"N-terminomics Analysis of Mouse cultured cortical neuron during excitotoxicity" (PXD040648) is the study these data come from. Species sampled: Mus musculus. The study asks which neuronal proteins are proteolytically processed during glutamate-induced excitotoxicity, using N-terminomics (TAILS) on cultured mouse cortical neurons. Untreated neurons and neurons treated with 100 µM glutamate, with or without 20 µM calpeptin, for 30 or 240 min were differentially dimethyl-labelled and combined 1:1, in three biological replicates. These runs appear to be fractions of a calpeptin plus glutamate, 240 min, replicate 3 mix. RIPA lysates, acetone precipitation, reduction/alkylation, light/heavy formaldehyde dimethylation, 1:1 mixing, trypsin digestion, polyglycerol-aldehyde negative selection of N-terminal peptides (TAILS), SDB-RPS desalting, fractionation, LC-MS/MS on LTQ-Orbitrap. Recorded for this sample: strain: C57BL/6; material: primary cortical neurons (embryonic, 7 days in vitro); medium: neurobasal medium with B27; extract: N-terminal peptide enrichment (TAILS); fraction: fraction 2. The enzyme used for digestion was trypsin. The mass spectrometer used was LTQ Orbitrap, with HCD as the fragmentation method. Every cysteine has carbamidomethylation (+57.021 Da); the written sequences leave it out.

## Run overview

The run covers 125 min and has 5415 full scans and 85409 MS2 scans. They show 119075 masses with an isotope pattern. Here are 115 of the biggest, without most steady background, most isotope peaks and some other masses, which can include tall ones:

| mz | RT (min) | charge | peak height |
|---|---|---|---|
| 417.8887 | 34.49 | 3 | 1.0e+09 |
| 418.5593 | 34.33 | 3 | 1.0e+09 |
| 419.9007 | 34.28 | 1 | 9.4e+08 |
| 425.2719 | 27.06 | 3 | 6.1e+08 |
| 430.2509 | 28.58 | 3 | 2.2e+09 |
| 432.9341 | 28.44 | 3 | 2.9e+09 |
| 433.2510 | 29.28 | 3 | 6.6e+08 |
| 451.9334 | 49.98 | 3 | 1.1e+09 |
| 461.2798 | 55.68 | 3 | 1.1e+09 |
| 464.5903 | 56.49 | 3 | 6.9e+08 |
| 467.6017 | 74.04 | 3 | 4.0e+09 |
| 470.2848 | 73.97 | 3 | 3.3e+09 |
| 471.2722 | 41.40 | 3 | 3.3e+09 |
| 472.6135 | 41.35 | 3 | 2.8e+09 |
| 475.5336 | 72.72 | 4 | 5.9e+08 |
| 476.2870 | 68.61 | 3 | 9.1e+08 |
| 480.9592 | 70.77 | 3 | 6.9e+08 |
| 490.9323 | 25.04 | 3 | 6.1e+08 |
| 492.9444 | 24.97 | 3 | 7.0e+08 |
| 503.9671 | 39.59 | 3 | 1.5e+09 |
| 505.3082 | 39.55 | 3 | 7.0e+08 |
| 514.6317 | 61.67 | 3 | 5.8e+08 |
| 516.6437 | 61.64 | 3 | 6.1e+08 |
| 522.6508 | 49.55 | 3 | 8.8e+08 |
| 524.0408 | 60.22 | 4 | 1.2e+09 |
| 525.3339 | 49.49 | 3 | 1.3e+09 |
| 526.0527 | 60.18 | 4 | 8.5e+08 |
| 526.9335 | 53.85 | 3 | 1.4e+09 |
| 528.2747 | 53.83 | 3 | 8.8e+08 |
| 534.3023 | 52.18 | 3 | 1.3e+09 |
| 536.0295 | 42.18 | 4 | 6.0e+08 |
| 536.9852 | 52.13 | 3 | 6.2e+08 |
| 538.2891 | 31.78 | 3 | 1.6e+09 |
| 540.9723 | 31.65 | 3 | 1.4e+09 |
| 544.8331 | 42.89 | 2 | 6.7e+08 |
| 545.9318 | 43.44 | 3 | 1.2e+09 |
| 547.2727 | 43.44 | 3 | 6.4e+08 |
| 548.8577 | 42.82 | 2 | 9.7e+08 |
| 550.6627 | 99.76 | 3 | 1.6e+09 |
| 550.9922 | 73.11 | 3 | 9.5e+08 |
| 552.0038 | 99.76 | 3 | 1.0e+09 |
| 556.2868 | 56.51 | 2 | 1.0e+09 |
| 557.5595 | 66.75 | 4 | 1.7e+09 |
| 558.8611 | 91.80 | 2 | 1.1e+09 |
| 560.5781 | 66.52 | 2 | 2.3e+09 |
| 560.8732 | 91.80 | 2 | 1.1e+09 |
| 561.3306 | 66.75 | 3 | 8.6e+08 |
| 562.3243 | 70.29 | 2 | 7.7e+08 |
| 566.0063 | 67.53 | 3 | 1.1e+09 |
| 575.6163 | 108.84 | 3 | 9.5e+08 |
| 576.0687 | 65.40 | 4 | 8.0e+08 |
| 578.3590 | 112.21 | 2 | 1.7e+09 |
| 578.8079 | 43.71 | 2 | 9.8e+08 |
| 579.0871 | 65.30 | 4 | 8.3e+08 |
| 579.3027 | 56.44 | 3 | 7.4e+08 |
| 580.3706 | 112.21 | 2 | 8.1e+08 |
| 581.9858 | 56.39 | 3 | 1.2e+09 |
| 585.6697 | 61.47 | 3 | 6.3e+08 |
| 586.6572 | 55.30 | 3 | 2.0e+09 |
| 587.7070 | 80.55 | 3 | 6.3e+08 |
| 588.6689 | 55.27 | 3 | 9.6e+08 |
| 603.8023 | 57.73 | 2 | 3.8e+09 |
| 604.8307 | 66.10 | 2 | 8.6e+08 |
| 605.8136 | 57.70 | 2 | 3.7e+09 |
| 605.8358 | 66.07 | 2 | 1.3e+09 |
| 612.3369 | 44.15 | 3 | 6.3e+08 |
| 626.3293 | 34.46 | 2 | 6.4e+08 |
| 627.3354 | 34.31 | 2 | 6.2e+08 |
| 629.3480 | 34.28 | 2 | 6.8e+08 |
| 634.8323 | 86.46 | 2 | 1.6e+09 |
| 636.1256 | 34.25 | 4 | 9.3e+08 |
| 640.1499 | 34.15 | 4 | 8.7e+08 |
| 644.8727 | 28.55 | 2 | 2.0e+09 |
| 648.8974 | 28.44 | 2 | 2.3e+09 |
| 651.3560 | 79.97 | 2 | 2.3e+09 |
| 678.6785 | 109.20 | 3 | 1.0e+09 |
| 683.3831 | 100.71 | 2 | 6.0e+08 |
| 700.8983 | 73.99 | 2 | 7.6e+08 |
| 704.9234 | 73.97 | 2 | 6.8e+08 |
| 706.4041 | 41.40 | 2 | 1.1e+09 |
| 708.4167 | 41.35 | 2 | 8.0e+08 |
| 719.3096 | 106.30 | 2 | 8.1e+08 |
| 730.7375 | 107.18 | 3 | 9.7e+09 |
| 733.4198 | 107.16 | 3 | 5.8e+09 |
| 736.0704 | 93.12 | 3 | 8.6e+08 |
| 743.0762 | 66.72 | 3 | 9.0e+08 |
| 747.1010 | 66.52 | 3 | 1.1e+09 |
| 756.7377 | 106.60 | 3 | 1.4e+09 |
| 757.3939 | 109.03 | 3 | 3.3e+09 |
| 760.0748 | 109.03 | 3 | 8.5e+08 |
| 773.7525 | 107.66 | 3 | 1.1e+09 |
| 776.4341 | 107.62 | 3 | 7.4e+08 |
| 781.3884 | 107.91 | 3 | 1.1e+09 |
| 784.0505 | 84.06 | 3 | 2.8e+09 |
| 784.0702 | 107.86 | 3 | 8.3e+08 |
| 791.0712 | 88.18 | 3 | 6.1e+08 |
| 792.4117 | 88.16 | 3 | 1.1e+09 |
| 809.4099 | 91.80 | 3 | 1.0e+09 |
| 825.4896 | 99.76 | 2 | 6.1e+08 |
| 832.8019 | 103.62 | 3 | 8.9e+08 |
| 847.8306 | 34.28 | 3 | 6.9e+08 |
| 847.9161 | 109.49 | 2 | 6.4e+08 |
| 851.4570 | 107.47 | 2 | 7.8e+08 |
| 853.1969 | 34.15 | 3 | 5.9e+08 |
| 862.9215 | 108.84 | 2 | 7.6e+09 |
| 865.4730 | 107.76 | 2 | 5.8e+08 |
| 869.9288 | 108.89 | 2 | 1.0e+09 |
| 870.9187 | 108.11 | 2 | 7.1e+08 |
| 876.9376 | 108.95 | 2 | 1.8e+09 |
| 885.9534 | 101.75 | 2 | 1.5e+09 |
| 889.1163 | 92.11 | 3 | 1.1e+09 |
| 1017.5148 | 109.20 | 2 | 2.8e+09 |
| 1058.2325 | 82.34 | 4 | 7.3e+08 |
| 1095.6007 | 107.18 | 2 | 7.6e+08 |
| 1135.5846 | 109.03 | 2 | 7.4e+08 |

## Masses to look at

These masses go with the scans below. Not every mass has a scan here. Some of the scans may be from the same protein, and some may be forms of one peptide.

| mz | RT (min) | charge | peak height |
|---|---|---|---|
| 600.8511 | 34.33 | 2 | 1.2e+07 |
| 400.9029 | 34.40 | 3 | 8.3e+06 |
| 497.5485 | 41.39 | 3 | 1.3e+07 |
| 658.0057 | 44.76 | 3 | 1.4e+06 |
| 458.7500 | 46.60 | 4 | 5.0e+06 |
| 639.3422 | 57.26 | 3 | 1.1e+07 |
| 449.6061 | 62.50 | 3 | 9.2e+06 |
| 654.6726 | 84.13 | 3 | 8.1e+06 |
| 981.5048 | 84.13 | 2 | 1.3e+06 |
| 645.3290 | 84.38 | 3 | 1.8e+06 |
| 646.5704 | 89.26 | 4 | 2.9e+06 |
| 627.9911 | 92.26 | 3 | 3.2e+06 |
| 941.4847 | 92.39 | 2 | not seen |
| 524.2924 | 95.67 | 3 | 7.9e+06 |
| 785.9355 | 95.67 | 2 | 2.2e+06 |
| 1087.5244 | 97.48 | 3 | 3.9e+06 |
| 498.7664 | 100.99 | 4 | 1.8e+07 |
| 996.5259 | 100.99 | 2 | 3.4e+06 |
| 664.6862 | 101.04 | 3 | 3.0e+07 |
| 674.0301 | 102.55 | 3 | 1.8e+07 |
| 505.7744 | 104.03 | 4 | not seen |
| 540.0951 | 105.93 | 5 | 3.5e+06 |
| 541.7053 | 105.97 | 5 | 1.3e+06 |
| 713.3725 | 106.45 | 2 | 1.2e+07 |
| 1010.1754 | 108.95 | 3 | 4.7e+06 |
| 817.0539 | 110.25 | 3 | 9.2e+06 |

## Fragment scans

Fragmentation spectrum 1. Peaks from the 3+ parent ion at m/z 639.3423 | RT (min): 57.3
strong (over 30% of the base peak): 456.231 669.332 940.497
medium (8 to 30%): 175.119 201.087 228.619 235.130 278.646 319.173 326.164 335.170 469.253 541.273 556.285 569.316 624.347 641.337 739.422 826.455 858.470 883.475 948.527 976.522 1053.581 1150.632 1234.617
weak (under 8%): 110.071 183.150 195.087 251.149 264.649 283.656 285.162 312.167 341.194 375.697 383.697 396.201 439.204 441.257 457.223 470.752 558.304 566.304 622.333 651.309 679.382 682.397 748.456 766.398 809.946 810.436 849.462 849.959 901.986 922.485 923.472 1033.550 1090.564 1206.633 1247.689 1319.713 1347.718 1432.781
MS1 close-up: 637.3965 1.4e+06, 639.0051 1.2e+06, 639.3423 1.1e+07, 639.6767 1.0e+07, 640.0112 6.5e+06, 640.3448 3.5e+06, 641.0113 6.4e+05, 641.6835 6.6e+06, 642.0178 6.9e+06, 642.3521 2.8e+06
Labelled peaks:
m/z 175.12: y1
m/z 319.17: y3
m/z 456.23: y4
m/z 228.62: y4^2+
m/z 569.32: y5
m/z 285.16: y5^2+
m/z 682.40: y6
m/z 739.42: y7
m/z 826.46: y8
m/z 883.48: y9
m/z 940.50: y10
m/z 470.75: y10^2+
m/z 1053.58: y11
m/z 1150.63: y12
m/z 1247.69: y13
m/z 624.35: y13^2+
m/z 809.95: y16^2+
m/z 858.47: y17^2+
m/z 901.99: y18^2+
m/z 201.09: b2
m/z 541.27: b5
m/z 669.33: b6
m/z 335.17: b6^2+
m/z 383.70: b7^2+
m/z 976.52: b9
m/z 1033.55: b10
m/z 1090.56: b11
m/z 1234.62: b13
m/z 439.20: y4-17
m/z 922.49: y10-18
m/z 923.47: y10-17
m/z 849.46: y17-18^2+
m/z 849.96: y17-17^2+
m/z 326.16: b6-18^2+
m/z 641.34: a6
m/z 948.53: a9
m/z 195.09: int HG
m/z 251.15: int LH
m/z 341.19: int PSR
m/z 469.25: int PSRQ
m/z 566.30: int PSRQP
m/z 110.07: immonium H
ID: (ac)-ASPSRQPPLGGSGLLHGSR 99%
Protein: LysM and putative peptidoglycan-binding domain-containing protein 1 (Lysmd1, Q9D0E3)

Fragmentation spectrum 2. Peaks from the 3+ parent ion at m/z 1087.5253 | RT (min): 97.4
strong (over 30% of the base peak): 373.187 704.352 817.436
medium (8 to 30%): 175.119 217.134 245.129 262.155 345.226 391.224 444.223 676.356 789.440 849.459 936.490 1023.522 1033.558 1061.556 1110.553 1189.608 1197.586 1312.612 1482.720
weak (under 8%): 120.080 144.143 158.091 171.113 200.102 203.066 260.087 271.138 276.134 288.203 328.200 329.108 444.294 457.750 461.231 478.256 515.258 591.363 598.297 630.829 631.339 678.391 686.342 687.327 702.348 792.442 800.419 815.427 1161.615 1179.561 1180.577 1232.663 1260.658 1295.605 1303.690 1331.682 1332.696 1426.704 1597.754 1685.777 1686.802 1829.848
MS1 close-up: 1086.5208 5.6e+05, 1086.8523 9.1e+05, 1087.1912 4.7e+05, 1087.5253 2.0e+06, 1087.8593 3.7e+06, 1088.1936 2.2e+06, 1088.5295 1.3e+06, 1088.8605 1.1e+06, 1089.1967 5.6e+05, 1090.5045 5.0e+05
Labelled peaks:
m/z 175.12: y1
m/z 288.20: y2
m/z 345.23: y3
m/z 444.29: y4
m/z 591.36: y5
m/z 678.39: y6
m/z 792.44: y7
m/z 849.46: y8
m/z 936.49: y9
m/z 1023.52: y10
m/z 1110.55: y11
m/z 1197.59: y12
m/z 1312.61: y13
m/z 1482.72: y15
m/z 1597.75: y16
m/z 391.22: b3
m/z 478.26: b4
m/z 704.35: b6
m/z 817.44: b7
m/z 457.75: b8^2+
m/z 1061.56: b9
m/z 1189.61: b10
m/z 1260.66: b11
m/z 630.83: b11^2+
m/z 1331.68: b12
m/z 158.09: y1-17
m/z 328.20: y3-17
m/z 461.23: b4-17
m/z 686.34: b6-18
m/z 687.33: b6-17
m/z 676.36: a6
m/z 789.44: a7
m/z 1033.56: a9
m/z 1161.62: a10
m/z 1232.66: a11
m/z 1303.69: a12
m/z 171.11: int GL
m/z 200.10: int QA
m/z 203.07: int SD
m/z 217.13: int PF-28
m/z 245.13: int PF
m/z 260.09: int SDG
m/z 271.14: int QAA
m/z 276.13: int FQ
m/z 373.19: int PFQ
m/z 444.22: int PFQA
m/z 515.26: int PFQAA
m/z 120.08: immonium F
m/z 1332.70: b12 iso1
ID: (me2+4)-RSDSPEIPFQAATGSSDGLDSSSSGNSFVGLR 90%
Protein: TP53-binding protein 1 (Tp53bp1, P70399)

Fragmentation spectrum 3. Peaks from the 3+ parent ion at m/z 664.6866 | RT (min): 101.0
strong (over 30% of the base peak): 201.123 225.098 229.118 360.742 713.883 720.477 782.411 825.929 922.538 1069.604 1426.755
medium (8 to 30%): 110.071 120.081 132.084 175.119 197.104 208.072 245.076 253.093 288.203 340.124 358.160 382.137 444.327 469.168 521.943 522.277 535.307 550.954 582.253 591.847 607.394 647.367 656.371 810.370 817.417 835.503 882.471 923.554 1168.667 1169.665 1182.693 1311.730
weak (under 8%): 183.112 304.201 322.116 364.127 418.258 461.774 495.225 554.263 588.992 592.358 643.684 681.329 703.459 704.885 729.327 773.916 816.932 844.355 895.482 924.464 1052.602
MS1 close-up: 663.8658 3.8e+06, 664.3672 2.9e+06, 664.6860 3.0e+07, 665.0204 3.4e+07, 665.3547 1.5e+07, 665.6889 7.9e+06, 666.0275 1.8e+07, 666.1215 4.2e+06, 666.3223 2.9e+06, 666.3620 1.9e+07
Labelled peaks:
m/z 175.12: y1
m/z 288.20: y2
m/z 444.33: y3
m/z 607.39: y4
m/z 304.20: y4^2+
m/z 720.48: y5
m/z 360.74: y5^2+
m/z 835.50: y6
m/z 418.26: y6^2+
m/z 922.54: y7
m/z 461.77: y7^2+
m/z 1069.60: y8
m/z 535.31: y8^2+
m/z 1182.69: y9
m/z 591.85: y9^2+
m/z 1311.73: y10
m/z 656.37: y10^2+
m/z 1426.76: y11
m/z 713.88: y11^2+
m/z 782.41: y12^2+
m/z 825.93: y13^2+
m/z 550.95: y13^3+
m/z 882.47: y14^2+
m/z 229.12: b2
m/z 681.33: b6
m/z 810.37: b7
m/z 703.46: y5-17
m/z 647.37: y10-18^2+
m/z 704.89: y11-18^2+
m/z 816.93: y13-18^2+
m/z 817.42: y13-17^2+
m/z 201.12: a2
m/z 197.10: int SH-28
m/z 225.10: int SH
m/z 245.08: int DE
m/z 253.09: int HD
m/z 322.12: int SHD-18
m/z 340.12: int SHD
m/z 358.16: int DEL
m/z 364.13: int HDE-18
m/z 382.14: int HDE
m/z 469.17: int SHDE
m/z 110.07: immonium H
m/z 120.08: immonium F
ID: DLISHDELFSDIYK(me2)IR 90%
Protein: Translationally-controlled tumor protein (Tpt1, P63028)

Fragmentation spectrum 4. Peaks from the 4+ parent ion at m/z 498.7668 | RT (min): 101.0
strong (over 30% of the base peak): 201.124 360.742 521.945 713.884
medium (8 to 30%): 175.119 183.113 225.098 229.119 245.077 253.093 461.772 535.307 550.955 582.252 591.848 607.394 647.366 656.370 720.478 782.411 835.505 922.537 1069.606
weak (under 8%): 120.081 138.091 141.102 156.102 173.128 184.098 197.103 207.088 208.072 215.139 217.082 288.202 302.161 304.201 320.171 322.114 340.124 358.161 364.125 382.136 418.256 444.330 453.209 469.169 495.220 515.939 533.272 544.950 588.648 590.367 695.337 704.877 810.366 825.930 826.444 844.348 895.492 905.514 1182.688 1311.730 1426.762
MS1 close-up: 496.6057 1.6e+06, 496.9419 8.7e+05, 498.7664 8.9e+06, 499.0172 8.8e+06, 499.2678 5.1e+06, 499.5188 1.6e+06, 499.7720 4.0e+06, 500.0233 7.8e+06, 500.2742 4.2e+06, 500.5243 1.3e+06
The same neutral mass as scan 3, in a different charge state and at about the same time. Recurring here: that scan's y9^2+, y10, y10^2+, y11, y11^2+, y12^2+, y13^2+ and y13^3+.
Labelled peaks:
m/z 175.12: y1
m/z 288.20: y2
m/z 444.33: y3
m/z 607.39: y4
m/z 304.20: y4^2+
m/z 720.48: y5
m/z 360.74: y5^2+
m/z 835.51: y6
m/z 418.26: y6^2+
m/z 922.54: y7
m/z 461.77: y7^2+
m/z 1069.61: y8
m/z 535.31: y8^2+
m/z 1182.69: y9
m/z 591.85: y9^2+
m/z 1311.73: y10
m/z 656.37: y10^2+
m/z 1426.76: y11
m/z 713.88: y11^2+
m/z 782.41: y12^2+
m/z 521.95: y12^3+
m/z 825.93: y13^2+
m/z 550.96: y13^3+
m/z 588.65: y14^3+
m/z 229.12: b2
m/z 810.37: b7
m/z 590.37: y4-17
m/z 905.51: y7-17
m/z 647.37: y10-18^2+
m/z 704.88: y11-18^2+
m/z 201.12: a2
m/z 197.10: int SH-28
m/z 207.09: int SH-18
m/z 217.08: int DE-28
m/z 225.10: int SH
m/z 245.08: int DE
m/z 253.09: int HD
m/z 322.11: int SHD-18
m/z 340.12: int SHD
m/z 358.16: int DEL
m/z 364.13: int HDE-18
m/z 382.14: int HDE
m/z 453.21: int ISHD
m/z 469.17: int SHDE
m/z 495.22: int HDEL
m/z 120.08: immonium F
ID: DLISHDELFSDIYK(me2)IR 90%
Protein: Translationally-controlled tumor protein (Tpt1, P63028)

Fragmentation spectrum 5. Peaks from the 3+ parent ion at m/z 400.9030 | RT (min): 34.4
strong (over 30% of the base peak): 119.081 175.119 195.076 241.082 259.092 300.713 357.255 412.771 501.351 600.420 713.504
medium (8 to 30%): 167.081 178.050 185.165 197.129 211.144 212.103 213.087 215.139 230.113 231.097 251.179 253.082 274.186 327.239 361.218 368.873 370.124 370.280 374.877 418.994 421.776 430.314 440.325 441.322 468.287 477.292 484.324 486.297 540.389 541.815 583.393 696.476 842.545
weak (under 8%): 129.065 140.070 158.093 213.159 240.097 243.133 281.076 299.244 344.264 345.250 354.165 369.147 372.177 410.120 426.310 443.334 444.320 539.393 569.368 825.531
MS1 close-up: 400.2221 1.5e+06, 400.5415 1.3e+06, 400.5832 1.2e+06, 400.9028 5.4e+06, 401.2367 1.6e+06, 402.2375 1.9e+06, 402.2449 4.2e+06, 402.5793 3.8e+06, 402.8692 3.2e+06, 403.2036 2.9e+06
Labelled peaks:
m/z 175.12: y1
m/z 274.19: y2
m/z 430.31: y3
m/z 501.35: y4
m/z 251.18: y4^2+
m/z 600.42: y5
m/z 300.71: y5^2+
m/z 713.50: y6
m/z 357.26: y6^2+
m/z 842.55: y7
m/z 421.78: y7^2+
m/z 486.30: y8^2+
m/z 230.11: b2
m/z 158.09: y1-17
m/z 484.32: y4-17
m/z 583.39: y5-17
m/z 696.48: y6-17
m/z 412.77: y7-18^2+
m/z 477.29: y8-18^2+
m/z 541.82: y9-17^2+
m/z 212.10: b2-18
m/z 213.09: b2-17
m/z 185.17: int IV-28
m/z 213.16: int IV
m/z 215.14: int EI-28
m/z 231.10: int EE-28
m/z 241.08: int EE-18
m/z 243.13: int EI
m/z 259.09: int EE
m/z 327.24: int VAK(me2)
m/z 354.17: int EEI-18
m/z 372.18: int EEI
m/z 426.31: int VAK(me2)V
m/z 440.33: int IVAK(me2)
ID: TQEEIVAK(me2)VR 90%
Protein: Protein disulfide-isomerase A4 (Pdia4, P08003)

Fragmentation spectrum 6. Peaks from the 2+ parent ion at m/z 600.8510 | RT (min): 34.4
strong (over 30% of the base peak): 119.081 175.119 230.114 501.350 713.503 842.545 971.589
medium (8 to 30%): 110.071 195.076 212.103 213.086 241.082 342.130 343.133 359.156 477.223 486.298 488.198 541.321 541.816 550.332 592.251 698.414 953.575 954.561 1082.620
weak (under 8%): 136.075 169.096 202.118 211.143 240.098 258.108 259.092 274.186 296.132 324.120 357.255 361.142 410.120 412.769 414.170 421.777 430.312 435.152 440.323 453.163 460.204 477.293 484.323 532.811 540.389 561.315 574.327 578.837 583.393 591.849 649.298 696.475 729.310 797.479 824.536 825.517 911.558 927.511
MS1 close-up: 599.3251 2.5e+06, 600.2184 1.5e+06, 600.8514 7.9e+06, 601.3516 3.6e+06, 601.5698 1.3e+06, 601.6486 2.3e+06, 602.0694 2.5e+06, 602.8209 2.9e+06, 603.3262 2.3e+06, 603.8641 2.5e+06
Same neutral mass as scan 5, in a different charge state and at about the same time. The peaks in common include scan 5's y2, y3, y4, y6, y6^2+, y7, y7^2+ and y8^2+.
Labelled peaks:
m/z 175.12: y1
m/z 274.19: y2
m/z 430.31: y3
m/z 501.35: y4
m/z 713.50: y6
m/z 357.26: y6^2+
m/z 842.55: y7
m/z 421.78: y7^2+
m/z 971.59: y8
m/z 486.30: y8^2+
m/z 550.33: y9^2+
m/z 230.11: b2
m/z 359.16: b3
m/z 488.20: b4
m/z 927.51: b8
m/z 484.32: y4-17
m/z 583.39: y5-17
m/z 696.48: y6-17
m/z 824.54: y7-18
m/z 825.52: y7-17
m/z 412.77: y7-18^2+
m/z 953.58: y8-18
m/z 954.56: y8-17
m/z 477.29: y8-18^2+
m/z 1082.62: y9-17
m/z 541.32: y9-18^2+
m/z 541.82: y9-17^2+
m/z 212.10: b2-18
m/z 213.09: b2-17
m/z 342.13: b3-17
m/z 202.12: a2
m/z 460.20: a4
m/z 591.85: parent-18^2+
m/z 240.10: int QE-18
m/z 241.08: int EE-18
m/z 258.11: int QE
m/z 259.09: int EE
m/z 440.32: int IVAK(me2)
ID: TQEEIVAK(me2)VR 90%
Protein: Protein disulfide-isomerase A4 (Pdia4, P08003)

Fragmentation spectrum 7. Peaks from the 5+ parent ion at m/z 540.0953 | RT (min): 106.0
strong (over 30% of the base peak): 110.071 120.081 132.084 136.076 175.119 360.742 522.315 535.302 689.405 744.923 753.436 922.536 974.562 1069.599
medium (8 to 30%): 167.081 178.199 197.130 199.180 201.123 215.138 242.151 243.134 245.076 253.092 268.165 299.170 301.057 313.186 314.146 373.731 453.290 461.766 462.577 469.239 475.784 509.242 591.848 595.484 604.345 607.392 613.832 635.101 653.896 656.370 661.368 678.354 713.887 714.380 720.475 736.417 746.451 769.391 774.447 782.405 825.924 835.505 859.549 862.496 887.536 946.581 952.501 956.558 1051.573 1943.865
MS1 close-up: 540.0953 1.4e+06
Relative to scan 4, the neutral mass is about 704.40 Da heavier. Shared peaks include that scan's y7^2+, y8, y8^2+, y9^2+, y10^2+, y11^2+, y12^2+ and y13^2+.
Labelled peaks:
m/z 175.12: y1
m/z 607.39: y4
m/z 720.48: y5
m/z 360.74: y5^2+
m/z 835.51: y6
m/z 922.54: y7
m/z 461.77: y7^2+
m/z 1069.60: y8
m/z 535.30: y8^2+
m/z 591.85: y9^2+
m/z 656.37: y10^2+
m/z 713.89: y11^2+
m/z 782.41: y12^2+
m/z 825.92: y13^2+
m/z 462.58: b11^3+
m/z 132.08: a1
m/z 201.12: int IS
m/z 215.14: int EL-28
m/z 243.13: int EL
m/z 245.08: int DE
m/z 253.09: int HD
m/z 110.07: immonium H
m/z 120.08: immonium F
m/z 136.08: immonium Y
ID: (me2)-MIIYRDLISHDELFSDIYK(me2)IR 90%
Protein: Translationally-controlled tumor protein (Tpt1, P63028)

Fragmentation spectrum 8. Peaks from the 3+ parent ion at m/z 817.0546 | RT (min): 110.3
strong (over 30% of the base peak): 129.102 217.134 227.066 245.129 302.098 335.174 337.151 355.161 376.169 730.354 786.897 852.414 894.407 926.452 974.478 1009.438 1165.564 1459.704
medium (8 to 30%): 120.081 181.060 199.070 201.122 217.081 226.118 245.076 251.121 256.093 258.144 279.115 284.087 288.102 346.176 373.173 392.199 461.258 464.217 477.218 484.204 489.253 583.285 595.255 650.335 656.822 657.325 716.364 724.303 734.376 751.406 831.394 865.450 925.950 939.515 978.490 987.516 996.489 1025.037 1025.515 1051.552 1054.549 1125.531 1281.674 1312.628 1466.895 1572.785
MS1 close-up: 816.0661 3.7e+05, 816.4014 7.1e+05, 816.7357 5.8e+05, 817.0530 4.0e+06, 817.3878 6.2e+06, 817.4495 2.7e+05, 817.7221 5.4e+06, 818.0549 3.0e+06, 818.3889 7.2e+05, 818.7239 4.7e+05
Labelled peaks:
m/z 335.17: y2
m/z 464.22: y3
m/z 595.26: y4
m/z 724.30: y5
m/z 894.41: y7
m/z 1009.44: y8
m/z 1165.56: y9
m/z 583.29: y9^2+
m/z 1312.63: y10
m/z 656.82: y10^2+
m/z 1459.70: y11
m/z 730.35: y11^2+
m/z 1572.79: y12
m/z 786.90: y12^2+
m/z 852.41: y13^2+
m/z 925.95: y14^2+
m/z 974.48: y15^2+
m/z 245.08: b2
m/z 302.10: b3
m/z 227.07: b2-18
m/z 284.09: b3-18
m/z 484.20: b5-18
m/z 217.08: a2
m/z 201.12: int VT
m/z 217.13: int PF-28
m/z 245.13: int PF
m/z 251.12: int FM-28
m/z 258.14: int GVT
m/z 279.12: int FM
m/z 346.18: int TPF
m/z 373.17: int DGVT
m/z 376.17: int PFM
m/z 392.20: int FMI
m/z 477.22: int TPFM
m/z 489.25: int PFMI
m/z 120.08: immonium F
m/z 657.33: y10^2+ iso1
m/z 926.45: y14^2+ iso1
ID: EDGVTPFMIFFK(me2)DGLEMEK(me2)C 90%
Protein: Translationally-controlled tumor protein (Tpt1, P63028)

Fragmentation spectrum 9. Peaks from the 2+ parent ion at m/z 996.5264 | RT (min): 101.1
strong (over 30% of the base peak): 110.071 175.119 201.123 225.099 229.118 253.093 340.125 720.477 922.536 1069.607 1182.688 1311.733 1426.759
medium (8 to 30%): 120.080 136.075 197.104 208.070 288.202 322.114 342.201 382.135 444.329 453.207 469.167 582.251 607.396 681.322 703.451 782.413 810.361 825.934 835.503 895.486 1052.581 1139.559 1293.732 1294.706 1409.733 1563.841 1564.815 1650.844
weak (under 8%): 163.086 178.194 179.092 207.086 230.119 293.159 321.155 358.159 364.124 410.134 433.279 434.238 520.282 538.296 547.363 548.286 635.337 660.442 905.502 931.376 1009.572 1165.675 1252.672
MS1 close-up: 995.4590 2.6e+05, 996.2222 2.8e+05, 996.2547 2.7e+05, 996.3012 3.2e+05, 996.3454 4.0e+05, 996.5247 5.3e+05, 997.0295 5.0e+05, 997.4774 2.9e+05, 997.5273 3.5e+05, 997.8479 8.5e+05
The same neutral mass as scan 4, in a different charge state and at about the same time. Recurring here: that scan's y6, y7, y8, y9, y10, y11, y12^2+ and y13^2+.
Labelled peaks:
m/z 175.12: y1
m/z 288.20: y2
m/z 444.33: y3
m/z 607.40: y4
m/z 720.48: y5
m/z 835.50: y6
m/z 922.54: y7
m/z 1069.61: y8
m/z 1182.69: y9
m/z 1311.73: y10
m/z 1426.76: y11
m/z 782.41: y12^2+
m/z 1650.84: y13
m/z 825.93: y13^2+
m/z 229.12: b2
m/z 342.20: b3
m/z 681.32: b6
m/z 810.36: b7
m/z 703.45: y5-17
m/z 905.50: y7-17
m/z 1052.58: y8-17
m/z 1293.73: y10-18
m/z 1294.71: y10-17
m/z 1409.73: y11-17
m/z 548.29: b5-18
m/z 201.12: a2
m/z 197.10: int SH-28
m/z 207.09: int SH-18
m/z 225.10: int SH
m/z 253.09: int HD
m/z 322.11: int SHD-18
m/z 340.13: int SHD
m/z 358.16: int DEL
m/z 364.12: int HDE-18
m/z 382.14: int HDE
m/z 433.28: int IYK(me2)
m/z 453.21: int ISHD
m/z 469.17: int SHDE
m/z 110.07: immonium H
m/z 120.08: immonium F
m/z 136.08: immonium Y
ID: DLISHDELFSDIYK(me2)IR 90%
Protein: Translationally-controlled tumor protein (Tpt1, P63028)

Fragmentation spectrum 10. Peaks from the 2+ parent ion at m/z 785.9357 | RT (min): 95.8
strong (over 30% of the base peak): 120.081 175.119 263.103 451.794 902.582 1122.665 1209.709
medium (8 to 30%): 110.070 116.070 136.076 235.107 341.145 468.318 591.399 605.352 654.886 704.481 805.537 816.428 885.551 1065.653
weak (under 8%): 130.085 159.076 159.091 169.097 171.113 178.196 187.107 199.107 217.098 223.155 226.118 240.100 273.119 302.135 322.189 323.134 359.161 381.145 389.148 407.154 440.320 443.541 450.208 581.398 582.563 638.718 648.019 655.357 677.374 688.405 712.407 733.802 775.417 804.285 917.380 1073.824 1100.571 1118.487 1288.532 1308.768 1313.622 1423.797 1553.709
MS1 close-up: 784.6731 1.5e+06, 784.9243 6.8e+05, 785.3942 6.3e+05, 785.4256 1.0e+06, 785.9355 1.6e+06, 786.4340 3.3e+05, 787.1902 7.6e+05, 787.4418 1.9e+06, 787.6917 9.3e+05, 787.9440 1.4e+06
Labelled peaks:
m/z 175.12: y1
m/z 322.19: y2
m/z 591.40: y4
m/z 704.48: y5
m/z 805.54: y6
m/z 902.58: y7
m/z 451.79: y7^2+
m/z 1065.65: y8
m/z 1122.67: y9
m/z 1209.71: y10
m/z 605.35: y10^2+
m/z 1308.77: y11
m/z 654.89: y11^2+
m/z 1423.80: y12
m/z 712.41: y12^2+
m/z 263.10: b2
m/z 885.55: y7-17
m/z 235.11: a2
m/z 169.10: int VS-18
m/z 171.11: int PT-28
m/z 187.11: int VS
m/z 199.11: int PT
m/z 302.14: int DVS
m/z 468.32: int PTLK(me2)
m/z 120.08: immonium F
m/z 136.08: immonium Y
ID: FDVSGYPTLK(me2)IFR 85%
Protein: Protein disulfide-isomerase A4 (Pdia4, P08003)

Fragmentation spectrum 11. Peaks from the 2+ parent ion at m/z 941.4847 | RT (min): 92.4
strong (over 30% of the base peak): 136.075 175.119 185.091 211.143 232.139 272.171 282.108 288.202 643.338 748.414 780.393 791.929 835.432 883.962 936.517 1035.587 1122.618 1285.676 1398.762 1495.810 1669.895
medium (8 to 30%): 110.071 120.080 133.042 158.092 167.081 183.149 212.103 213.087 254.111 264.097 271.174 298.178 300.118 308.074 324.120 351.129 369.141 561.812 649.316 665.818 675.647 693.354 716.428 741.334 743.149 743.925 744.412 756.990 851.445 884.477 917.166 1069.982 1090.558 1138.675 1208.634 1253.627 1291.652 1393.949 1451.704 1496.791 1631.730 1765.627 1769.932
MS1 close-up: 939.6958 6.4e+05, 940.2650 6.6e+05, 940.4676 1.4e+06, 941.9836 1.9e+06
Labelled peaks:
m/z 175.12: y1
m/z 288.20: y2
m/z 693.35: y5
m/z 780.39: y6
m/z 936.52: y7
m/z 1035.59: y8
m/z 1122.62: y9
m/z 561.81: y9^2+
m/z 1285.68: y10
m/z 643.34: y10^2+
m/z 1398.76: y11
m/z 1495.81: y12
m/z 748.41: y12^2+
m/z 791.93: y13^2+
m/z 1669.90: y14
m/z 835.43: y14^2+
m/z 883.96: y15^2+
m/z 213.09: b2
m/z 300.12: b3
m/z 158.09: y1-17
m/z 271.17: y2-17
m/z 282.11: b3-18
m/z 369.14: b4-18
m/z 185.09: a2
m/z 183.15: int PL-28
m/z 211.14: int PL
m/z 298.18: int SPL
m/z 120.08: immonium F
m/z 136.08: immonium Y
ID: DPSSPLYSVK(me2)SFEELR 90%
Protein: ATP-dependent RNA helicase DDX19A (Ddx19a, Q61655)

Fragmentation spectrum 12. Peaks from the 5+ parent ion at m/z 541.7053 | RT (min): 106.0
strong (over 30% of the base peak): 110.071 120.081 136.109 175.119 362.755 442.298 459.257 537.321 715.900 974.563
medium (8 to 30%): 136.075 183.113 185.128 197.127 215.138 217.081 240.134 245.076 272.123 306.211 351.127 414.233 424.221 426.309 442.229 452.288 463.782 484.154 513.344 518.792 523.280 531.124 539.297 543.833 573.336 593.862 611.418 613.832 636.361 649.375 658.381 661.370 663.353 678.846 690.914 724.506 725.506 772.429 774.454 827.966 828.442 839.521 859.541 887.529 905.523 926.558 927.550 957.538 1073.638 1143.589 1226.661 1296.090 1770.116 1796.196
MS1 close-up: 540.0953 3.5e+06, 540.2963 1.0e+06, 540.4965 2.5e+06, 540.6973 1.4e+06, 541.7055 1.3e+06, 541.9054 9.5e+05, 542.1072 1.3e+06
Labelled peaks:
m/z 175.12: y1
m/z 611.42: y4
m/z 306.21: y4^2+
m/z 724.51: y5
m/z 362.76: y5^2+
m/z 839.52: y6
m/z 926.56: y7
m/z 463.78: y7^2+
m/z 1073.64: y8
m/z 537.32: y8^2+
m/z 593.86: y9^2+
m/z 658.38: y10^2+
m/z 715.90: y11^2+
m/z 523.28: y12^3+
m/z 772.43: y18^3+
m/z 649.38: y10-18^2+
m/z 136.11: a1
m/z 217.08: int DE-28
m/z 245.08: int DE
m/z 110.07: immonium H
m/z 120.08: immonium F
m/z 136.08: immonium Y
ID: (me2+4)-MIIYRDLISHDELFSDIYK(me2+4)IR 90%
Protein: Translationally-controlled tumor protein (Tpt1, P63028)

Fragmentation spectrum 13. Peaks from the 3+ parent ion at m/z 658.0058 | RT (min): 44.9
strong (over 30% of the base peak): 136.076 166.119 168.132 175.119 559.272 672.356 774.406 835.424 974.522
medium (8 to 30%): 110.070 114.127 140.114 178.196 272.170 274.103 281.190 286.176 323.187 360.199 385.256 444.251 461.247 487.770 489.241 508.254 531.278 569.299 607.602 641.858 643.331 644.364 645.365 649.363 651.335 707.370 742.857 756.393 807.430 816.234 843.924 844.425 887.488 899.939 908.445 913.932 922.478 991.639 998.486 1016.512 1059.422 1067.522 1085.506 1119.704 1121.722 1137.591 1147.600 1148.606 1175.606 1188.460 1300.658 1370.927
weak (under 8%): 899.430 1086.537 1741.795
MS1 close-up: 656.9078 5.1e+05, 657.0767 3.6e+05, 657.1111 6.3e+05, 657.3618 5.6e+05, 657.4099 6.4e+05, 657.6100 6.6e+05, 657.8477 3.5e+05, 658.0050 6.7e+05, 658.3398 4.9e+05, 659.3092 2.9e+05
Labelled peaks:
m/z 175.12: y1
m/z 360.20: y3
m/z 489.24: y4
m/z 645.37: y5
m/z 323.19: y5^2+
m/z 774.41: y6
m/z 887.49: y7
m/z 444.25: y7^2+
m/z 974.52: y8
m/z 487.77: y8^2+
m/z 1137.59: y9
m/z 569.30: y9^2+
m/z 1300.66: y10
m/z 707.37: y11^2+
m/z 843.92: y14^2+
m/z 908.45: y15^2+
m/z 286.18: b2
m/z 559.27: b5
m/z 672.36: b6
m/z 835.42: b7
m/z 998.49: b8
m/z 1085.51: b9
m/z 756.39: y6-18
m/z 899.43: y15-18^2+
m/z 899.94: y15-17^2+
m/z 1067.52: b9-18
m/z 531.28: a5
m/z 644.36: a6
m/z 807.43: a7
m/z 274.10: int ESG
m/z 136.08: immonium Y
m/z 844.43: y14^2+ iso1
ID: K(me2)ESGELYYSIEK(me2)EGQR 90%
Protein: TP53-binding protein 1 (Tp53bp1, P70399)

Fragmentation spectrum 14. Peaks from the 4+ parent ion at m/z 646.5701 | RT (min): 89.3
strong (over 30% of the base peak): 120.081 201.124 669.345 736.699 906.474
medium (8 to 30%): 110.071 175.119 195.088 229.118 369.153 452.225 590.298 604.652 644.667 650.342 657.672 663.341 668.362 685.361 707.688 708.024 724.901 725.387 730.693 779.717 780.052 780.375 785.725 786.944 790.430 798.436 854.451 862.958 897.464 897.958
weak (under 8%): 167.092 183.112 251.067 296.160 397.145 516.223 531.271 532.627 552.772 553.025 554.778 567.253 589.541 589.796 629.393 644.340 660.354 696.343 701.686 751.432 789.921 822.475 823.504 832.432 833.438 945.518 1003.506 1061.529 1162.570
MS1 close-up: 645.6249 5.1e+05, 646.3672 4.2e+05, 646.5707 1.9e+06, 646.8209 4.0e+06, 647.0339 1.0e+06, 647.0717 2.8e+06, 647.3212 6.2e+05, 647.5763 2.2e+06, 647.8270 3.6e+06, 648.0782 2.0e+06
Labelled peaks:
m/z 175.12: y1
m/z 452.23: y3
m/z 567.25: y4
m/z 554.78: y9^2+
m/z 590.30: y10^2+
m/z 668.36: y11^2+
m/z 724.90: y12^2+
m/z 798.44: y13^2+
m/z 532.63: y13^3+
m/z 862.96: y14^2+
m/z 906.47: y15^2+
m/z 604.65: y15^3+
m/z 650.34: y16^3+
m/z 1003.51: y17^2+
m/z 669.35: y17^3+
m/z 707.69: y18^3+
m/z 736.70: y19^3+
m/z 552.77: y19^4+
m/z 785.73: y20^3+
m/z 589.54: y20^4+
m/z 229.12: b2
m/z 1162.57: y10-17
m/z 789.92: y13-17^2+
m/z 854.45: y14-17^2+
m/z 897.46: y15-18^2+
m/z 897.96: y15-17^2+
m/z 201.12: a2
m/z 167.09: int GH-28
m/z 195.09: int GH
m/z 397.15: int SDGH
m/z 110.07: immonium H
m/z 120.08: immonium F
m/z 553.03: y19^4+ iso1
m/z 589.80: y20^4+ iso1
m/z 708.02: y18^3+ iso1
m/z 790.43: y13-17^2+ iso1
ID: DLFSDGHSEFLK(me2)AASNLRDNYR 90%
Protein: Protein disulfide-isomerase A3 (Pdia3, P27773)

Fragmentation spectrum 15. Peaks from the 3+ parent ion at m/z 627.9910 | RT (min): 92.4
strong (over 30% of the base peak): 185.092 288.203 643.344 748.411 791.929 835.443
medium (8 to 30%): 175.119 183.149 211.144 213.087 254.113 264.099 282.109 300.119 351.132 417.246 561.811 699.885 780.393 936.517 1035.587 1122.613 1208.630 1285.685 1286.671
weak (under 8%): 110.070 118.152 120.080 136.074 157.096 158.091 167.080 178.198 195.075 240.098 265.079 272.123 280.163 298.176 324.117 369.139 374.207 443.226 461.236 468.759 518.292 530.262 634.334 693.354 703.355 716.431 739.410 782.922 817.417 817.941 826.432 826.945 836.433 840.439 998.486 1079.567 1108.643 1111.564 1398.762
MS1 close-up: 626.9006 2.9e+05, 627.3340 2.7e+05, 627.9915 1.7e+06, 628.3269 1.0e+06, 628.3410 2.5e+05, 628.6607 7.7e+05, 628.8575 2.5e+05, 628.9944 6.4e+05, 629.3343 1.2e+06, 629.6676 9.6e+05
Same neutral mass as scan 11, at another charge and at about the same time. Recurring here: scan 11's y9, y9^2+, y10, y10^2+, y11, y12^2+, y13^2+ and y14^2+.
Labelled peaks:
m/z 175.12: y1
m/z 288.20: y2
m/z 417.25: y3
m/z 693.35: y5
m/z 780.39: y6
m/z 936.52: y7
m/z 468.76: y7^2+
m/z 1035.59: y8
m/z 518.29: y8^2+
m/z 1122.61: y9
m/z 561.81: y9^2+
m/z 1285.69: y10
m/z 643.34: y10^2+
m/z 1398.76: y11
m/z 699.89: y11^2+
m/z 748.41: y12^2+
m/z 791.93: y13^2+
m/z 835.44: y14^2+
m/z 213.09: b2
m/z 300.12: b3
m/z 158.09: y1-17
m/z 634.33: y10-18^2+
m/z 739.41: y12-18^2+
m/z 782.92: y13-18^2+
m/z 826.43: y14-18^2+
m/z 195.08: b2-18
m/z 282.11: b3-18
m/z 369.14: b4-18
m/z 185.09: a2
m/z 272.12: a3
m/z 183.15: int PL-28
m/z 211.14: int PL
m/z 280.16: int SPL-18
m/z 298.18: int SPL
m/z 374.21: int PLY
m/z 461.24: int SPLY
m/z 716.43: int PLYSVK(me2)
m/z 120.08: immonium F
m/z 136.07: immonium Y
ID: DPSSPLYSVK(me2)SFEELR 90%
Protein: ATP-dependent RNA helicase DDX19A (Ddx19a, Q61655)

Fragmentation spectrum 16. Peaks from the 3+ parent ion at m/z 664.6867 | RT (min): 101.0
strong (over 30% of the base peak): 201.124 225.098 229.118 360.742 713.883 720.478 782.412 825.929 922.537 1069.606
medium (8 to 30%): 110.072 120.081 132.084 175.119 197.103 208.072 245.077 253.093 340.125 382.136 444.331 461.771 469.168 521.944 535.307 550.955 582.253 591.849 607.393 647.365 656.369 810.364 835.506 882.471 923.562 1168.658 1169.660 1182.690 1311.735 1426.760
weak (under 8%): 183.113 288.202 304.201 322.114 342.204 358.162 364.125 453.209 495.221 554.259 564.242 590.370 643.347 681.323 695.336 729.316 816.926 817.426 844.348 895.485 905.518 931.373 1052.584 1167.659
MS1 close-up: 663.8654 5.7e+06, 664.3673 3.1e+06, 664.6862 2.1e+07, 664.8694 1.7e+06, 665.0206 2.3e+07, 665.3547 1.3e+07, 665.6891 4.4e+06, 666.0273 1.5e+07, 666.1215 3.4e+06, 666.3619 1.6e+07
The same neutral mass as scan 9, in a different charge state and at about the same time. The peaks in common include scan 9's y6, y7, y8, y9, y10, y11, y12^2+ and y13^2+.
Labelled peaks:
m/z 175.12: y1
m/z 288.20: y2
m/z 444.33: y3
m/z 607.39: y4
m/z 304.20: y4^2+
m/z 720.48: y5
m/z 360.74: y5^2+
m/z 835.51: y6
m/z 922.54: y7
m/z 461.77: y7^2+
m/z 1069.61: y8
m/z 535.31: y8^2+
m/z 1182.69: y9
m/z 591.85: y9^2+
m/z 1311.74: y10
m/z 656.37: y10^2+
m/z 1426.76: y11
m/z 713.88: y11^2+
m/z 782.41: y12^2+
m/z 825.93: y13^2+
m/z 550.96: y13^3+
m/z 882.47: y14^2+
m/z 229.12: b2
m/z 342.20: b3
m/z 681.32: b6
m/z 810.36: b7
m/z 590.37: y4-17
m/z 905.52: y7-17
m/z 1052.58: y8-17
m/z 647.37: y10-18^2+
m/z 816.93: y13-18^2+
m/z 201.12: a2
m/z 197.10: int SH-28
m/z 225.10: int SH
m/z 245.08: int DE
m/z 253.09: int HD
m/z 322.11: int SHD-18
m/z 340.13: int SHD
m/z 358.16: int DEL
m/z 364.13: int HDE-18
m/z 382.14: int HDE
m/z 453.21: int ISHD
m/z 469.17: int SHDE
m/z 495.22: int HDEL
m/z 110.07: immonium H
m/z 120.08: immonium F
m/z 817.43: y13-18^2+ iso1
ID: DLISHDELFSDIYK(me2)IR 90%
Protein: Translationally-controlled tumor protein (Tpt1, P63028)

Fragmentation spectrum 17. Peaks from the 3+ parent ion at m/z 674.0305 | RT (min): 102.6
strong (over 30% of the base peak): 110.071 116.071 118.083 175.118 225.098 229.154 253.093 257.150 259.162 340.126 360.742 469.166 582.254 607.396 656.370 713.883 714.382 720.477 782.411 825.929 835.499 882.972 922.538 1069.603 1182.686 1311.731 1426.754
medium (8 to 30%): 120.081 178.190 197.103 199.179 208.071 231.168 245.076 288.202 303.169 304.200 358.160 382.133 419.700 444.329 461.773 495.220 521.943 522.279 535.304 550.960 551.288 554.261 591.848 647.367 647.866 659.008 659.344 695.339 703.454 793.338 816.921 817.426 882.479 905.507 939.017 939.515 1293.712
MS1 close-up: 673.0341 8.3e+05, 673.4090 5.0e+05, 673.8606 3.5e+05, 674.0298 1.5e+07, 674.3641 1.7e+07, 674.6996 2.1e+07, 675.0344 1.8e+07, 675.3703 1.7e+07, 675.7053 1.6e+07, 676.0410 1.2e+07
Compared with scan 16, the neutral mass is about 28.03 Da heavier. Shared peaks include that scan's y9^2+, y10, y10^2+, y11, y11^2+, y12^2+, y13^2+ and y14^2+. Shifted by that mass: that scan's b2 to 257.15.
Labelled peaks:
m/z 175.12: y1
m/z 288.20: y2
m/z 444.33: y3
m/z 607.40: y4
m/z 304.20: y4^2+
m/z 720.48: y5
m/z 360.74: y5^2+
m/z 835.50: y6
m/z 922.54: y7
m/z 461.77: y7^2+
m/z 1069.60: y8
m/z 535.30: y8^2+
m/z 1182.69: y9
m/z 591.85: y9^2+
m/z 1311.73: y10
m/z 656.37: y10^2+
m/z 1426.75: y11
m/z 713.88: y11^2+
m/z 782.41: y12^2+
m/z 825.93: y13^2+
m/z 882.48: y14^2+
m/z 939.02: y15^2+
m/z 257.15: b2
m/z 419.70: b7^2+
m/z 703.45: y5-17
m/z 905.51: y7-17
m/z 1293.71: y10-18
m/z 647.37: y10-18^2+
m/z 816.92: y13-18^2+
m/z 116.07: a1
m/z 229.15: a2
m/z 197.10: int SH-28
m/z 225.10: int SH
m/z 245.08: int DE
m/z 253.09: int HD
m/z 340.13: int SHD
m/z 358.16: int DEL
m/z 382.13: int HDE
m/z 469.17: int SHDE
m/z 495.22: int HDEL
m/z 110.07: immonium H
m/z 120.08: immonium F
m/z 647.87: y10-18^2+ iso1
m/z 714.38: y11^2+ iso1
m/z 817.43: y13-18^2+ iso1
m/z 939.52: y15^2+ iso1
ID: (me2)-DLISHDELFSDIYK(me2)IR 90%
Protein: Translationally-controlled tumor protein (Tpt1, P63028)

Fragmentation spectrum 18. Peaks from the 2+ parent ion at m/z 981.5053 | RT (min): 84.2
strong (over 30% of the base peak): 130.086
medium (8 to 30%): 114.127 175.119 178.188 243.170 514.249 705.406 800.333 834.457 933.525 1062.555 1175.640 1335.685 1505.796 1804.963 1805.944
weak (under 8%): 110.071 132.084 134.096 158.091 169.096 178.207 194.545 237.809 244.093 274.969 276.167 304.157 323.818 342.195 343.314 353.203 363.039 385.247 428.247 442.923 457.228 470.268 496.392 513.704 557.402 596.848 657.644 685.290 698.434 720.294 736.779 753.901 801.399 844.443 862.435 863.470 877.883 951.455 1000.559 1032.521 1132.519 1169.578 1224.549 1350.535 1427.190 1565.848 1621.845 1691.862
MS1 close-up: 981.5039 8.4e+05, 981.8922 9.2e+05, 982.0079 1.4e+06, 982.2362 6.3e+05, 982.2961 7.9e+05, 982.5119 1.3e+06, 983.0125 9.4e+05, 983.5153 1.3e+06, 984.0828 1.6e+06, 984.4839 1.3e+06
Labelled peaks:
m/z 175.12: y1
m/z 705.41: y6
m/z 834.46: y7
m/z 933.53: y8
m/z 1062.56: y9
m/z 1175.64: y10
m/z 1335.69: y11
m/z 1505.80: y13
m/z 1691.86: y15
m/z 1804.96: y16
m/z 457.23: b4
m/z 514.25: b5
m/z 801.40: b14^2+
m/z 158.09: y1-17
m/z 130.09: a1
m/z 243.17: a2
m/z 244.09: int ADG
ID: (me2)-EIADGLCLEVEGK(me2)MVSR 90%
Protein: Translationally-controlled tumor protein (Tpt1, P63028)

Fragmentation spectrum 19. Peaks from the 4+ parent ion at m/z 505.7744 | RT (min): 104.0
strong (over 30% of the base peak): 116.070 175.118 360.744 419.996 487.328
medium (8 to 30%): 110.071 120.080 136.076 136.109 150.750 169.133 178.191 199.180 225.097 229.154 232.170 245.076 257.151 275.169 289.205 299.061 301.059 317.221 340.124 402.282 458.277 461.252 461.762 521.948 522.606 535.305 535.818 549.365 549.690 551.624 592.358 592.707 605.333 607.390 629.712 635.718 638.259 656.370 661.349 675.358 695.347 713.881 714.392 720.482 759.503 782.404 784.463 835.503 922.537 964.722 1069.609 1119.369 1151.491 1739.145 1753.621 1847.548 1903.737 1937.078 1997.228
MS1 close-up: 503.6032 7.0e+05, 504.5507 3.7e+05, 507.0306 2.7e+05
The same neutral mass as scan 17, in a different charge state. Shared peaks include that scan's y5^2+, y6, y7, y8, y8^2+, y10^2+, y11^2+ and y12^2+.
Labelled peaks:
m/z 175.12: y1
m/z 607.39: y4
m/z 720.48: y5
m/z 360.74: y5^2+
m/z 835.50: y6
m/z 922.54: y7
m/z 1069.61: y8
m/z 535.31: y8^2+
m/z 656.37: y10^2+
m/z 713.88: y11^2+
m/z 782.40: y12^2+
m/z 521.95: y12^3+
m/z 257.15: b2
m/z 116.07: a1
m/z 229.15: a2
m/z 340.12: int SHD
m/z 110.07: immonium H
m/z 120.08: immonium F
m/z 136.08: immonium Y
ID: (me2)-DLISHDELFSDIYK(me2)IR 90%
Protein: Translationally-controlled tumor protein (Tpt1, P63028)

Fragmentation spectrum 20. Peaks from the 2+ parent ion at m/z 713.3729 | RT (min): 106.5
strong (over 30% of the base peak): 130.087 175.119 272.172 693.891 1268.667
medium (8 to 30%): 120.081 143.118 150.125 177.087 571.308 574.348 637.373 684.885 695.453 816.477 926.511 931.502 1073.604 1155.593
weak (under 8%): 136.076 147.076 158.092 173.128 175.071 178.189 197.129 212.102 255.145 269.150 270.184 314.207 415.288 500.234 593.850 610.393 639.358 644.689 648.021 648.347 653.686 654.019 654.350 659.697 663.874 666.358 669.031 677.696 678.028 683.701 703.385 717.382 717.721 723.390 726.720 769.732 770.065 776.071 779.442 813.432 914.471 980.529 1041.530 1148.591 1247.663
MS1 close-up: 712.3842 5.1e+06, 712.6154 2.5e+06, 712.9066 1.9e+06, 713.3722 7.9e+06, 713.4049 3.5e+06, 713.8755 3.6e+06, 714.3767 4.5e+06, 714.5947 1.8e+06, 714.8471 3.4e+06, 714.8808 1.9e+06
Labelled peaks:
m/z 175.12: y1
m/z 666.36: y5
m/z 779.44: y6
m/z 926.51: y7
m/z 1041.53: y8
m/z 1268.67: y10
m/z 500.23: b4
m/z 158.09: y1-17
m/z 648.35: y5-18
m/z 130.09: a1
m/z 120.08: immonium F
m/z 136.08: immonium Y
ID: (me2)-ELNDFISYLQR 90%
Protein: Protein disulfide-isomerase A3 (Pdia3, P27773)

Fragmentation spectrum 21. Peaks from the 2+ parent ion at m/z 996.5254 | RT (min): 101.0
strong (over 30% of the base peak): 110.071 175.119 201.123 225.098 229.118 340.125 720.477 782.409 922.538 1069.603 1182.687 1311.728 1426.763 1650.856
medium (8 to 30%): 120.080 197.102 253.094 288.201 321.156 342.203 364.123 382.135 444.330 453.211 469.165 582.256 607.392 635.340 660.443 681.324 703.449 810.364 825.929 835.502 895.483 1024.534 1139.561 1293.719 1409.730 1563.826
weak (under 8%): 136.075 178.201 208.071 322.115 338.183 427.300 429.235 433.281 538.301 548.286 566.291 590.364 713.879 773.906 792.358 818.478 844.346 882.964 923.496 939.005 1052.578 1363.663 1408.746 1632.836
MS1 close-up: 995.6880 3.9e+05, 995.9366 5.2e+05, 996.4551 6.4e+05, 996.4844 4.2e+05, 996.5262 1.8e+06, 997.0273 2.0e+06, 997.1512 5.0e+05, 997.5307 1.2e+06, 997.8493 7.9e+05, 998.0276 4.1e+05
The same neutral mass as scan 3, at another charge and at about the same time. Shared peaks include that scan's y7, y8, y9, y10, y11, y11^2+, y12^2+ and y13^2+.
Labelled peaks:
m/z 175.12: y1
m/z 288.20: y2
m/z 444.33: y3
m/z 607.39: y4
m/z 720.48: y5
m/z 835.50: y6
m/z 922.54: y7
m/z 1069.60: y8
m/z 1182.69: y9
m/z 1311.73: y10
m/z 1426.76: y11
m/z 713.88: y11^2+
m/z 1563.83: y12
m/z 782.41: y12^2+
m/z 1650.86: y13
m/z 825.93: y13^2+
m/z 939.01: y15^2+
m/z 229.12: b2
m/z 342.20: b3
m/z 429.24: b4
m/z 566.29: b5
m/z 681.32: b6
m/z 810.36: b7
m/z 427.30: y3-17
m/z 590.36: y4-17
m/z 703.45: y5-17
m/z 818.48: y6-17
m/z 1052.58: y8-17
m/z 1293.72: y10-18
m/z 1408.75: y11-18
m/z 1409.73: y11-17
m/z 773.91: y12-17^2+
m/z 1632.84: y13-18
m/z 548.29: b5-18
m/z 792.36: b7-18
m/z 201.12: a2
m/z 538.30: a5
m/z 197.10: int SH-28
m/z 225.10: int SH
m/z 253.09: int HD
m/z 322.12: int SHD-18
m/z 338.18: int ISH
m/z 340.13: int SHD
m/z 364.12: int HDE-18
m/z 382.14: int HDE
m/z 433.28: int IYK(me2)
m/z 453.21: int ISHD
m/z 469.17: int SHDE
m/z 110.07: immonium H
m/z 120.08: immonium F
m/z 136.08: immonium Y
ID: DLISHDELFSDIYK(me2)IR 90%
Protein: Translationally-controlled tumor protein (Tpt1, P63028)

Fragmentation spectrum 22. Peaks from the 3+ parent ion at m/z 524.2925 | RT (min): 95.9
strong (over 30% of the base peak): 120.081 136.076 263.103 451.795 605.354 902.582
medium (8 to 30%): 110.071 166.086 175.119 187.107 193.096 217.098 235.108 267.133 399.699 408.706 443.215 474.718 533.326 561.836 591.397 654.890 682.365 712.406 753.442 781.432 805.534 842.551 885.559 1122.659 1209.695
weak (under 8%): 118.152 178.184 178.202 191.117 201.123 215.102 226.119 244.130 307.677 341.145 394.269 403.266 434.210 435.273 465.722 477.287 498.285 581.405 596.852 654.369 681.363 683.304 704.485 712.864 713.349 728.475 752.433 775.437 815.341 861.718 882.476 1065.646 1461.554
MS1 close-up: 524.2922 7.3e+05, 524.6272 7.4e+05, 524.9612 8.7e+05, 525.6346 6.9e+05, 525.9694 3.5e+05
The same neutral mass as scan 10, in a different charge state and at about the same time. Recurring here: scan 10's y7, y7^2+, y8, y9, y10, y10^2+, y11^2+ and y12^2+.
Labelled peaks:
m/z 175.12: y1
m/z 435.27: y3
m/z 591.40: y4
m/z 704.49: y5
m/z 805.53: y6
m/z 403.27: y6^2+
m/z 902.58: y7
m/z 451.80: y7^2+
m/z 1065.65: y8
m/z 533.33: y8^2+
m/z 1122.66: y9
m/z 561.84: y9^2+
m/z 1209.70: y10
m/z 605.35: y10^2+
m/z 654.89: y11^2+
m/z 712.41: y12^2+
m/z 263.10: b2
m/z 394.27: y6-18^2+
m/z 885.56: y7-17
m/z 235.11: a2
m/z 187.11: int VS
m/z 215.10: int DV
m/z 226.12: int VSG-18
m/z 244.13: int VSG
m/z 581.41: int PTLK(me2)I
m/z 728.48: int PTLK(me2)IF
m/z 120.08: immonium F
m/z 136.08: immonium Y
ID: FDVSGYPTLK(me2)IFR 90%
Protein: Protein disulfide-isomerase A4 (Pdia4, P08003)

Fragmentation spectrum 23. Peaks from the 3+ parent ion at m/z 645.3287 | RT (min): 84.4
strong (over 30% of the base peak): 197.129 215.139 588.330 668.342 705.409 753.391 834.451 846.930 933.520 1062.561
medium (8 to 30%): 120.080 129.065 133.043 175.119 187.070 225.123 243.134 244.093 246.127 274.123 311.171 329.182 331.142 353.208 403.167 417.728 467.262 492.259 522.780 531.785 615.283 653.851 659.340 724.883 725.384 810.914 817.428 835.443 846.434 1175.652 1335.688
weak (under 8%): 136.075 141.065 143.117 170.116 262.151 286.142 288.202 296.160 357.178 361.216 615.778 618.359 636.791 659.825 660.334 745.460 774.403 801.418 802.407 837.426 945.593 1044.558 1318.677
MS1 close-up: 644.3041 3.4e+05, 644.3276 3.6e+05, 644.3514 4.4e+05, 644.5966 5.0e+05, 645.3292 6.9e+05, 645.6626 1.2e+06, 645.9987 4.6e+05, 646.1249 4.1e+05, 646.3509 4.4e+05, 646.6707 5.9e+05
Compared with scan 18, the neutral mass is about 28.03 Da lighter. The peaks in common include that scan's y1, y6, y7, y8, y9, y10 and y11.
Labelled peaks:
m/z 175.12: y1
m/z 262.15: y2
m/z 361.22: y3
m/z 492.26: y4
m/z 705.41: y6
m/z 353.21: y6^2+
m/z 834.45: y7
m/z 417.73: y7^2+
m/z 933.52: y8
m/z 467.26: y8^2+
m/z 1062.56: y9
m/z 531.79: y9^2+
m/z 1175.65: y10
m/z 588.33: y10^2+
m/z 1335.69: y11
m/z 668.34: y11^2+
m/z 724.88: y12^2+
m/z 753.39: y13^2+
m/z 810.91: y14^2+
m/z 846.43: y15^2+
m/z 243.13: b2
m/z 817.43: y7-17
m/z 1044.56: y9-18
m/z 522.78: y9-18^2+
m/z 659.34: y11-18^2+
m/z 659.83: y11-17^2+
m/z 802.41: y14-17^2+
m/z 837.43: y15-18^2+
m/z 225.12: b2-18
m/z 296.16: b3-18
m/z 215.14: a2
m/z 187.07: int AD
m/z 244.09: int ADG
m/z 246.13: int LC-28
m/z 274.12: int LC
m/z 286.14: int DGL
m/z 331.14: int GLC
m/z 357.18: int IADG
m/z 403.17: int CLE
m/z 133.04: immonium C(cam)
m/z 725.38: y12^2+ iso1
ID: EIADGLCLEVEGK(me2)MVSR 90%
Protein: Translationally-controlled tumor protein (Tpt1, P63028)

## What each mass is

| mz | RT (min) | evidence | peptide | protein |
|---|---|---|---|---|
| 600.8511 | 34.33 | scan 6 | TQEEIVAK(me2)VR | Pdia4 |
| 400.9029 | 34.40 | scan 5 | TQEEIVAK(me2)VR | Pdia4 |
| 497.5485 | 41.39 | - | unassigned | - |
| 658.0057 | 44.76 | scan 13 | K(me2)ESGELYYSIEK(me2)EGQR | Tp53bp1 |
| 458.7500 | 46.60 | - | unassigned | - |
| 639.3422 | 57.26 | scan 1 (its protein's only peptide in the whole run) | (ac)-ASPSRQPPLGGSGLLHGSR | Lysmd1 (rests on one peptide) |
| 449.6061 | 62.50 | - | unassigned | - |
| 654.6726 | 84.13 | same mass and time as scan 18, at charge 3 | (me2)-EIADGLCLEVEGK(me2)MVSR | Tpt1 |
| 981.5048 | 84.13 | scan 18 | (me2)-EIADGLCLEVEGK(me2)MVSR | Tpt1 |
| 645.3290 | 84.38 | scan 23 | EIADGLCLEVEGK(me2)MVSR | Tpt1 |
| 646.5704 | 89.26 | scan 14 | DLFSDGHSEFLK(me2)AASNLRDNYR | Pdia3 |
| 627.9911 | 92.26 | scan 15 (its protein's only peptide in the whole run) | DPSSPLYSVK(me2)SFEELR | Ddx19a (rests on one peptide) |
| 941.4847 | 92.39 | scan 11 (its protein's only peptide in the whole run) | DPSSPLYSVK(me2)SFEELR | Ddx19a (rests on one peptide) |
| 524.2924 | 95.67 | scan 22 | FDVSGYPTLK(me2)IFR | Pdia4 |
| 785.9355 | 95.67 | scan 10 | FDVSGYPTLK(me2)IFR | Pdia4 |
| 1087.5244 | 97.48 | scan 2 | (me2+4)-RSDSPEIPFQAATGSSDGLDSSSSGNSFVGLR | Tp53bp1 |
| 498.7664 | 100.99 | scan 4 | DLISHDELFSDIYK(me2)IR | Tpt1 |
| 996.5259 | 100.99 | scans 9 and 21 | DLISHDELFSDIYK(me2)IR | Tpt1 |
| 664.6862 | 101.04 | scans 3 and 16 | DLISHDELFSDIYK(me2)IR | Tpt1 |
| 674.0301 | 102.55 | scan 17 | (me2)-DLISHDELFSDIYK(me2)IR | Tpt1 |
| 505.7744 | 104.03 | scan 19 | (me2)-DLISHDELFSDIYK(me2)IR | Tpt1 |
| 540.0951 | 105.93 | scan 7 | (me2)-MIIYRDLISHDELFSDIYK(me2)IR | Tpt1 |
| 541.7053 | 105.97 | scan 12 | (me2+4)-MIIYRDLISHDELFSDIYK(me2+4)IR | Tpt1 |
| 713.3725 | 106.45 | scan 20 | (me2)-ELNDFISYLQR | Pdia3 |
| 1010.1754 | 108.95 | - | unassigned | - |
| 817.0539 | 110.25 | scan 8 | EDGVTPFMIFFK(me2)DGLEMEK(me2)C | Tpt1 |

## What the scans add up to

- Scans 2 and 13: 2 peptides of TP53-binding protein 1 (Tp53bp1, P70399). These scans cover residues 1456-1487 and 1560-1575 of its 1969 residues.
- Scans 3, 4, 7, 8, 9, 12, 16, 17, 18, 19, 21 and 23: 4 peptides of Translationally-controlled tumor protein (Tpt1, P63028). These scans cover residues 1-38 and 153-172 of its 172 residues.
- Scans 5, 6, 10 and 22: 2 peptides of Protein disulfide-isomerase A4 (Pdia4, P08003). These scans cover residues 149-158 and 240-252 of its 638 residues.
- Scans 14 and 20: 2 peptides of Protein disulfide-isomerase A3 (Pdia3, P27773). These scans cover residues 162-183 and 472-482 of its 505 residues.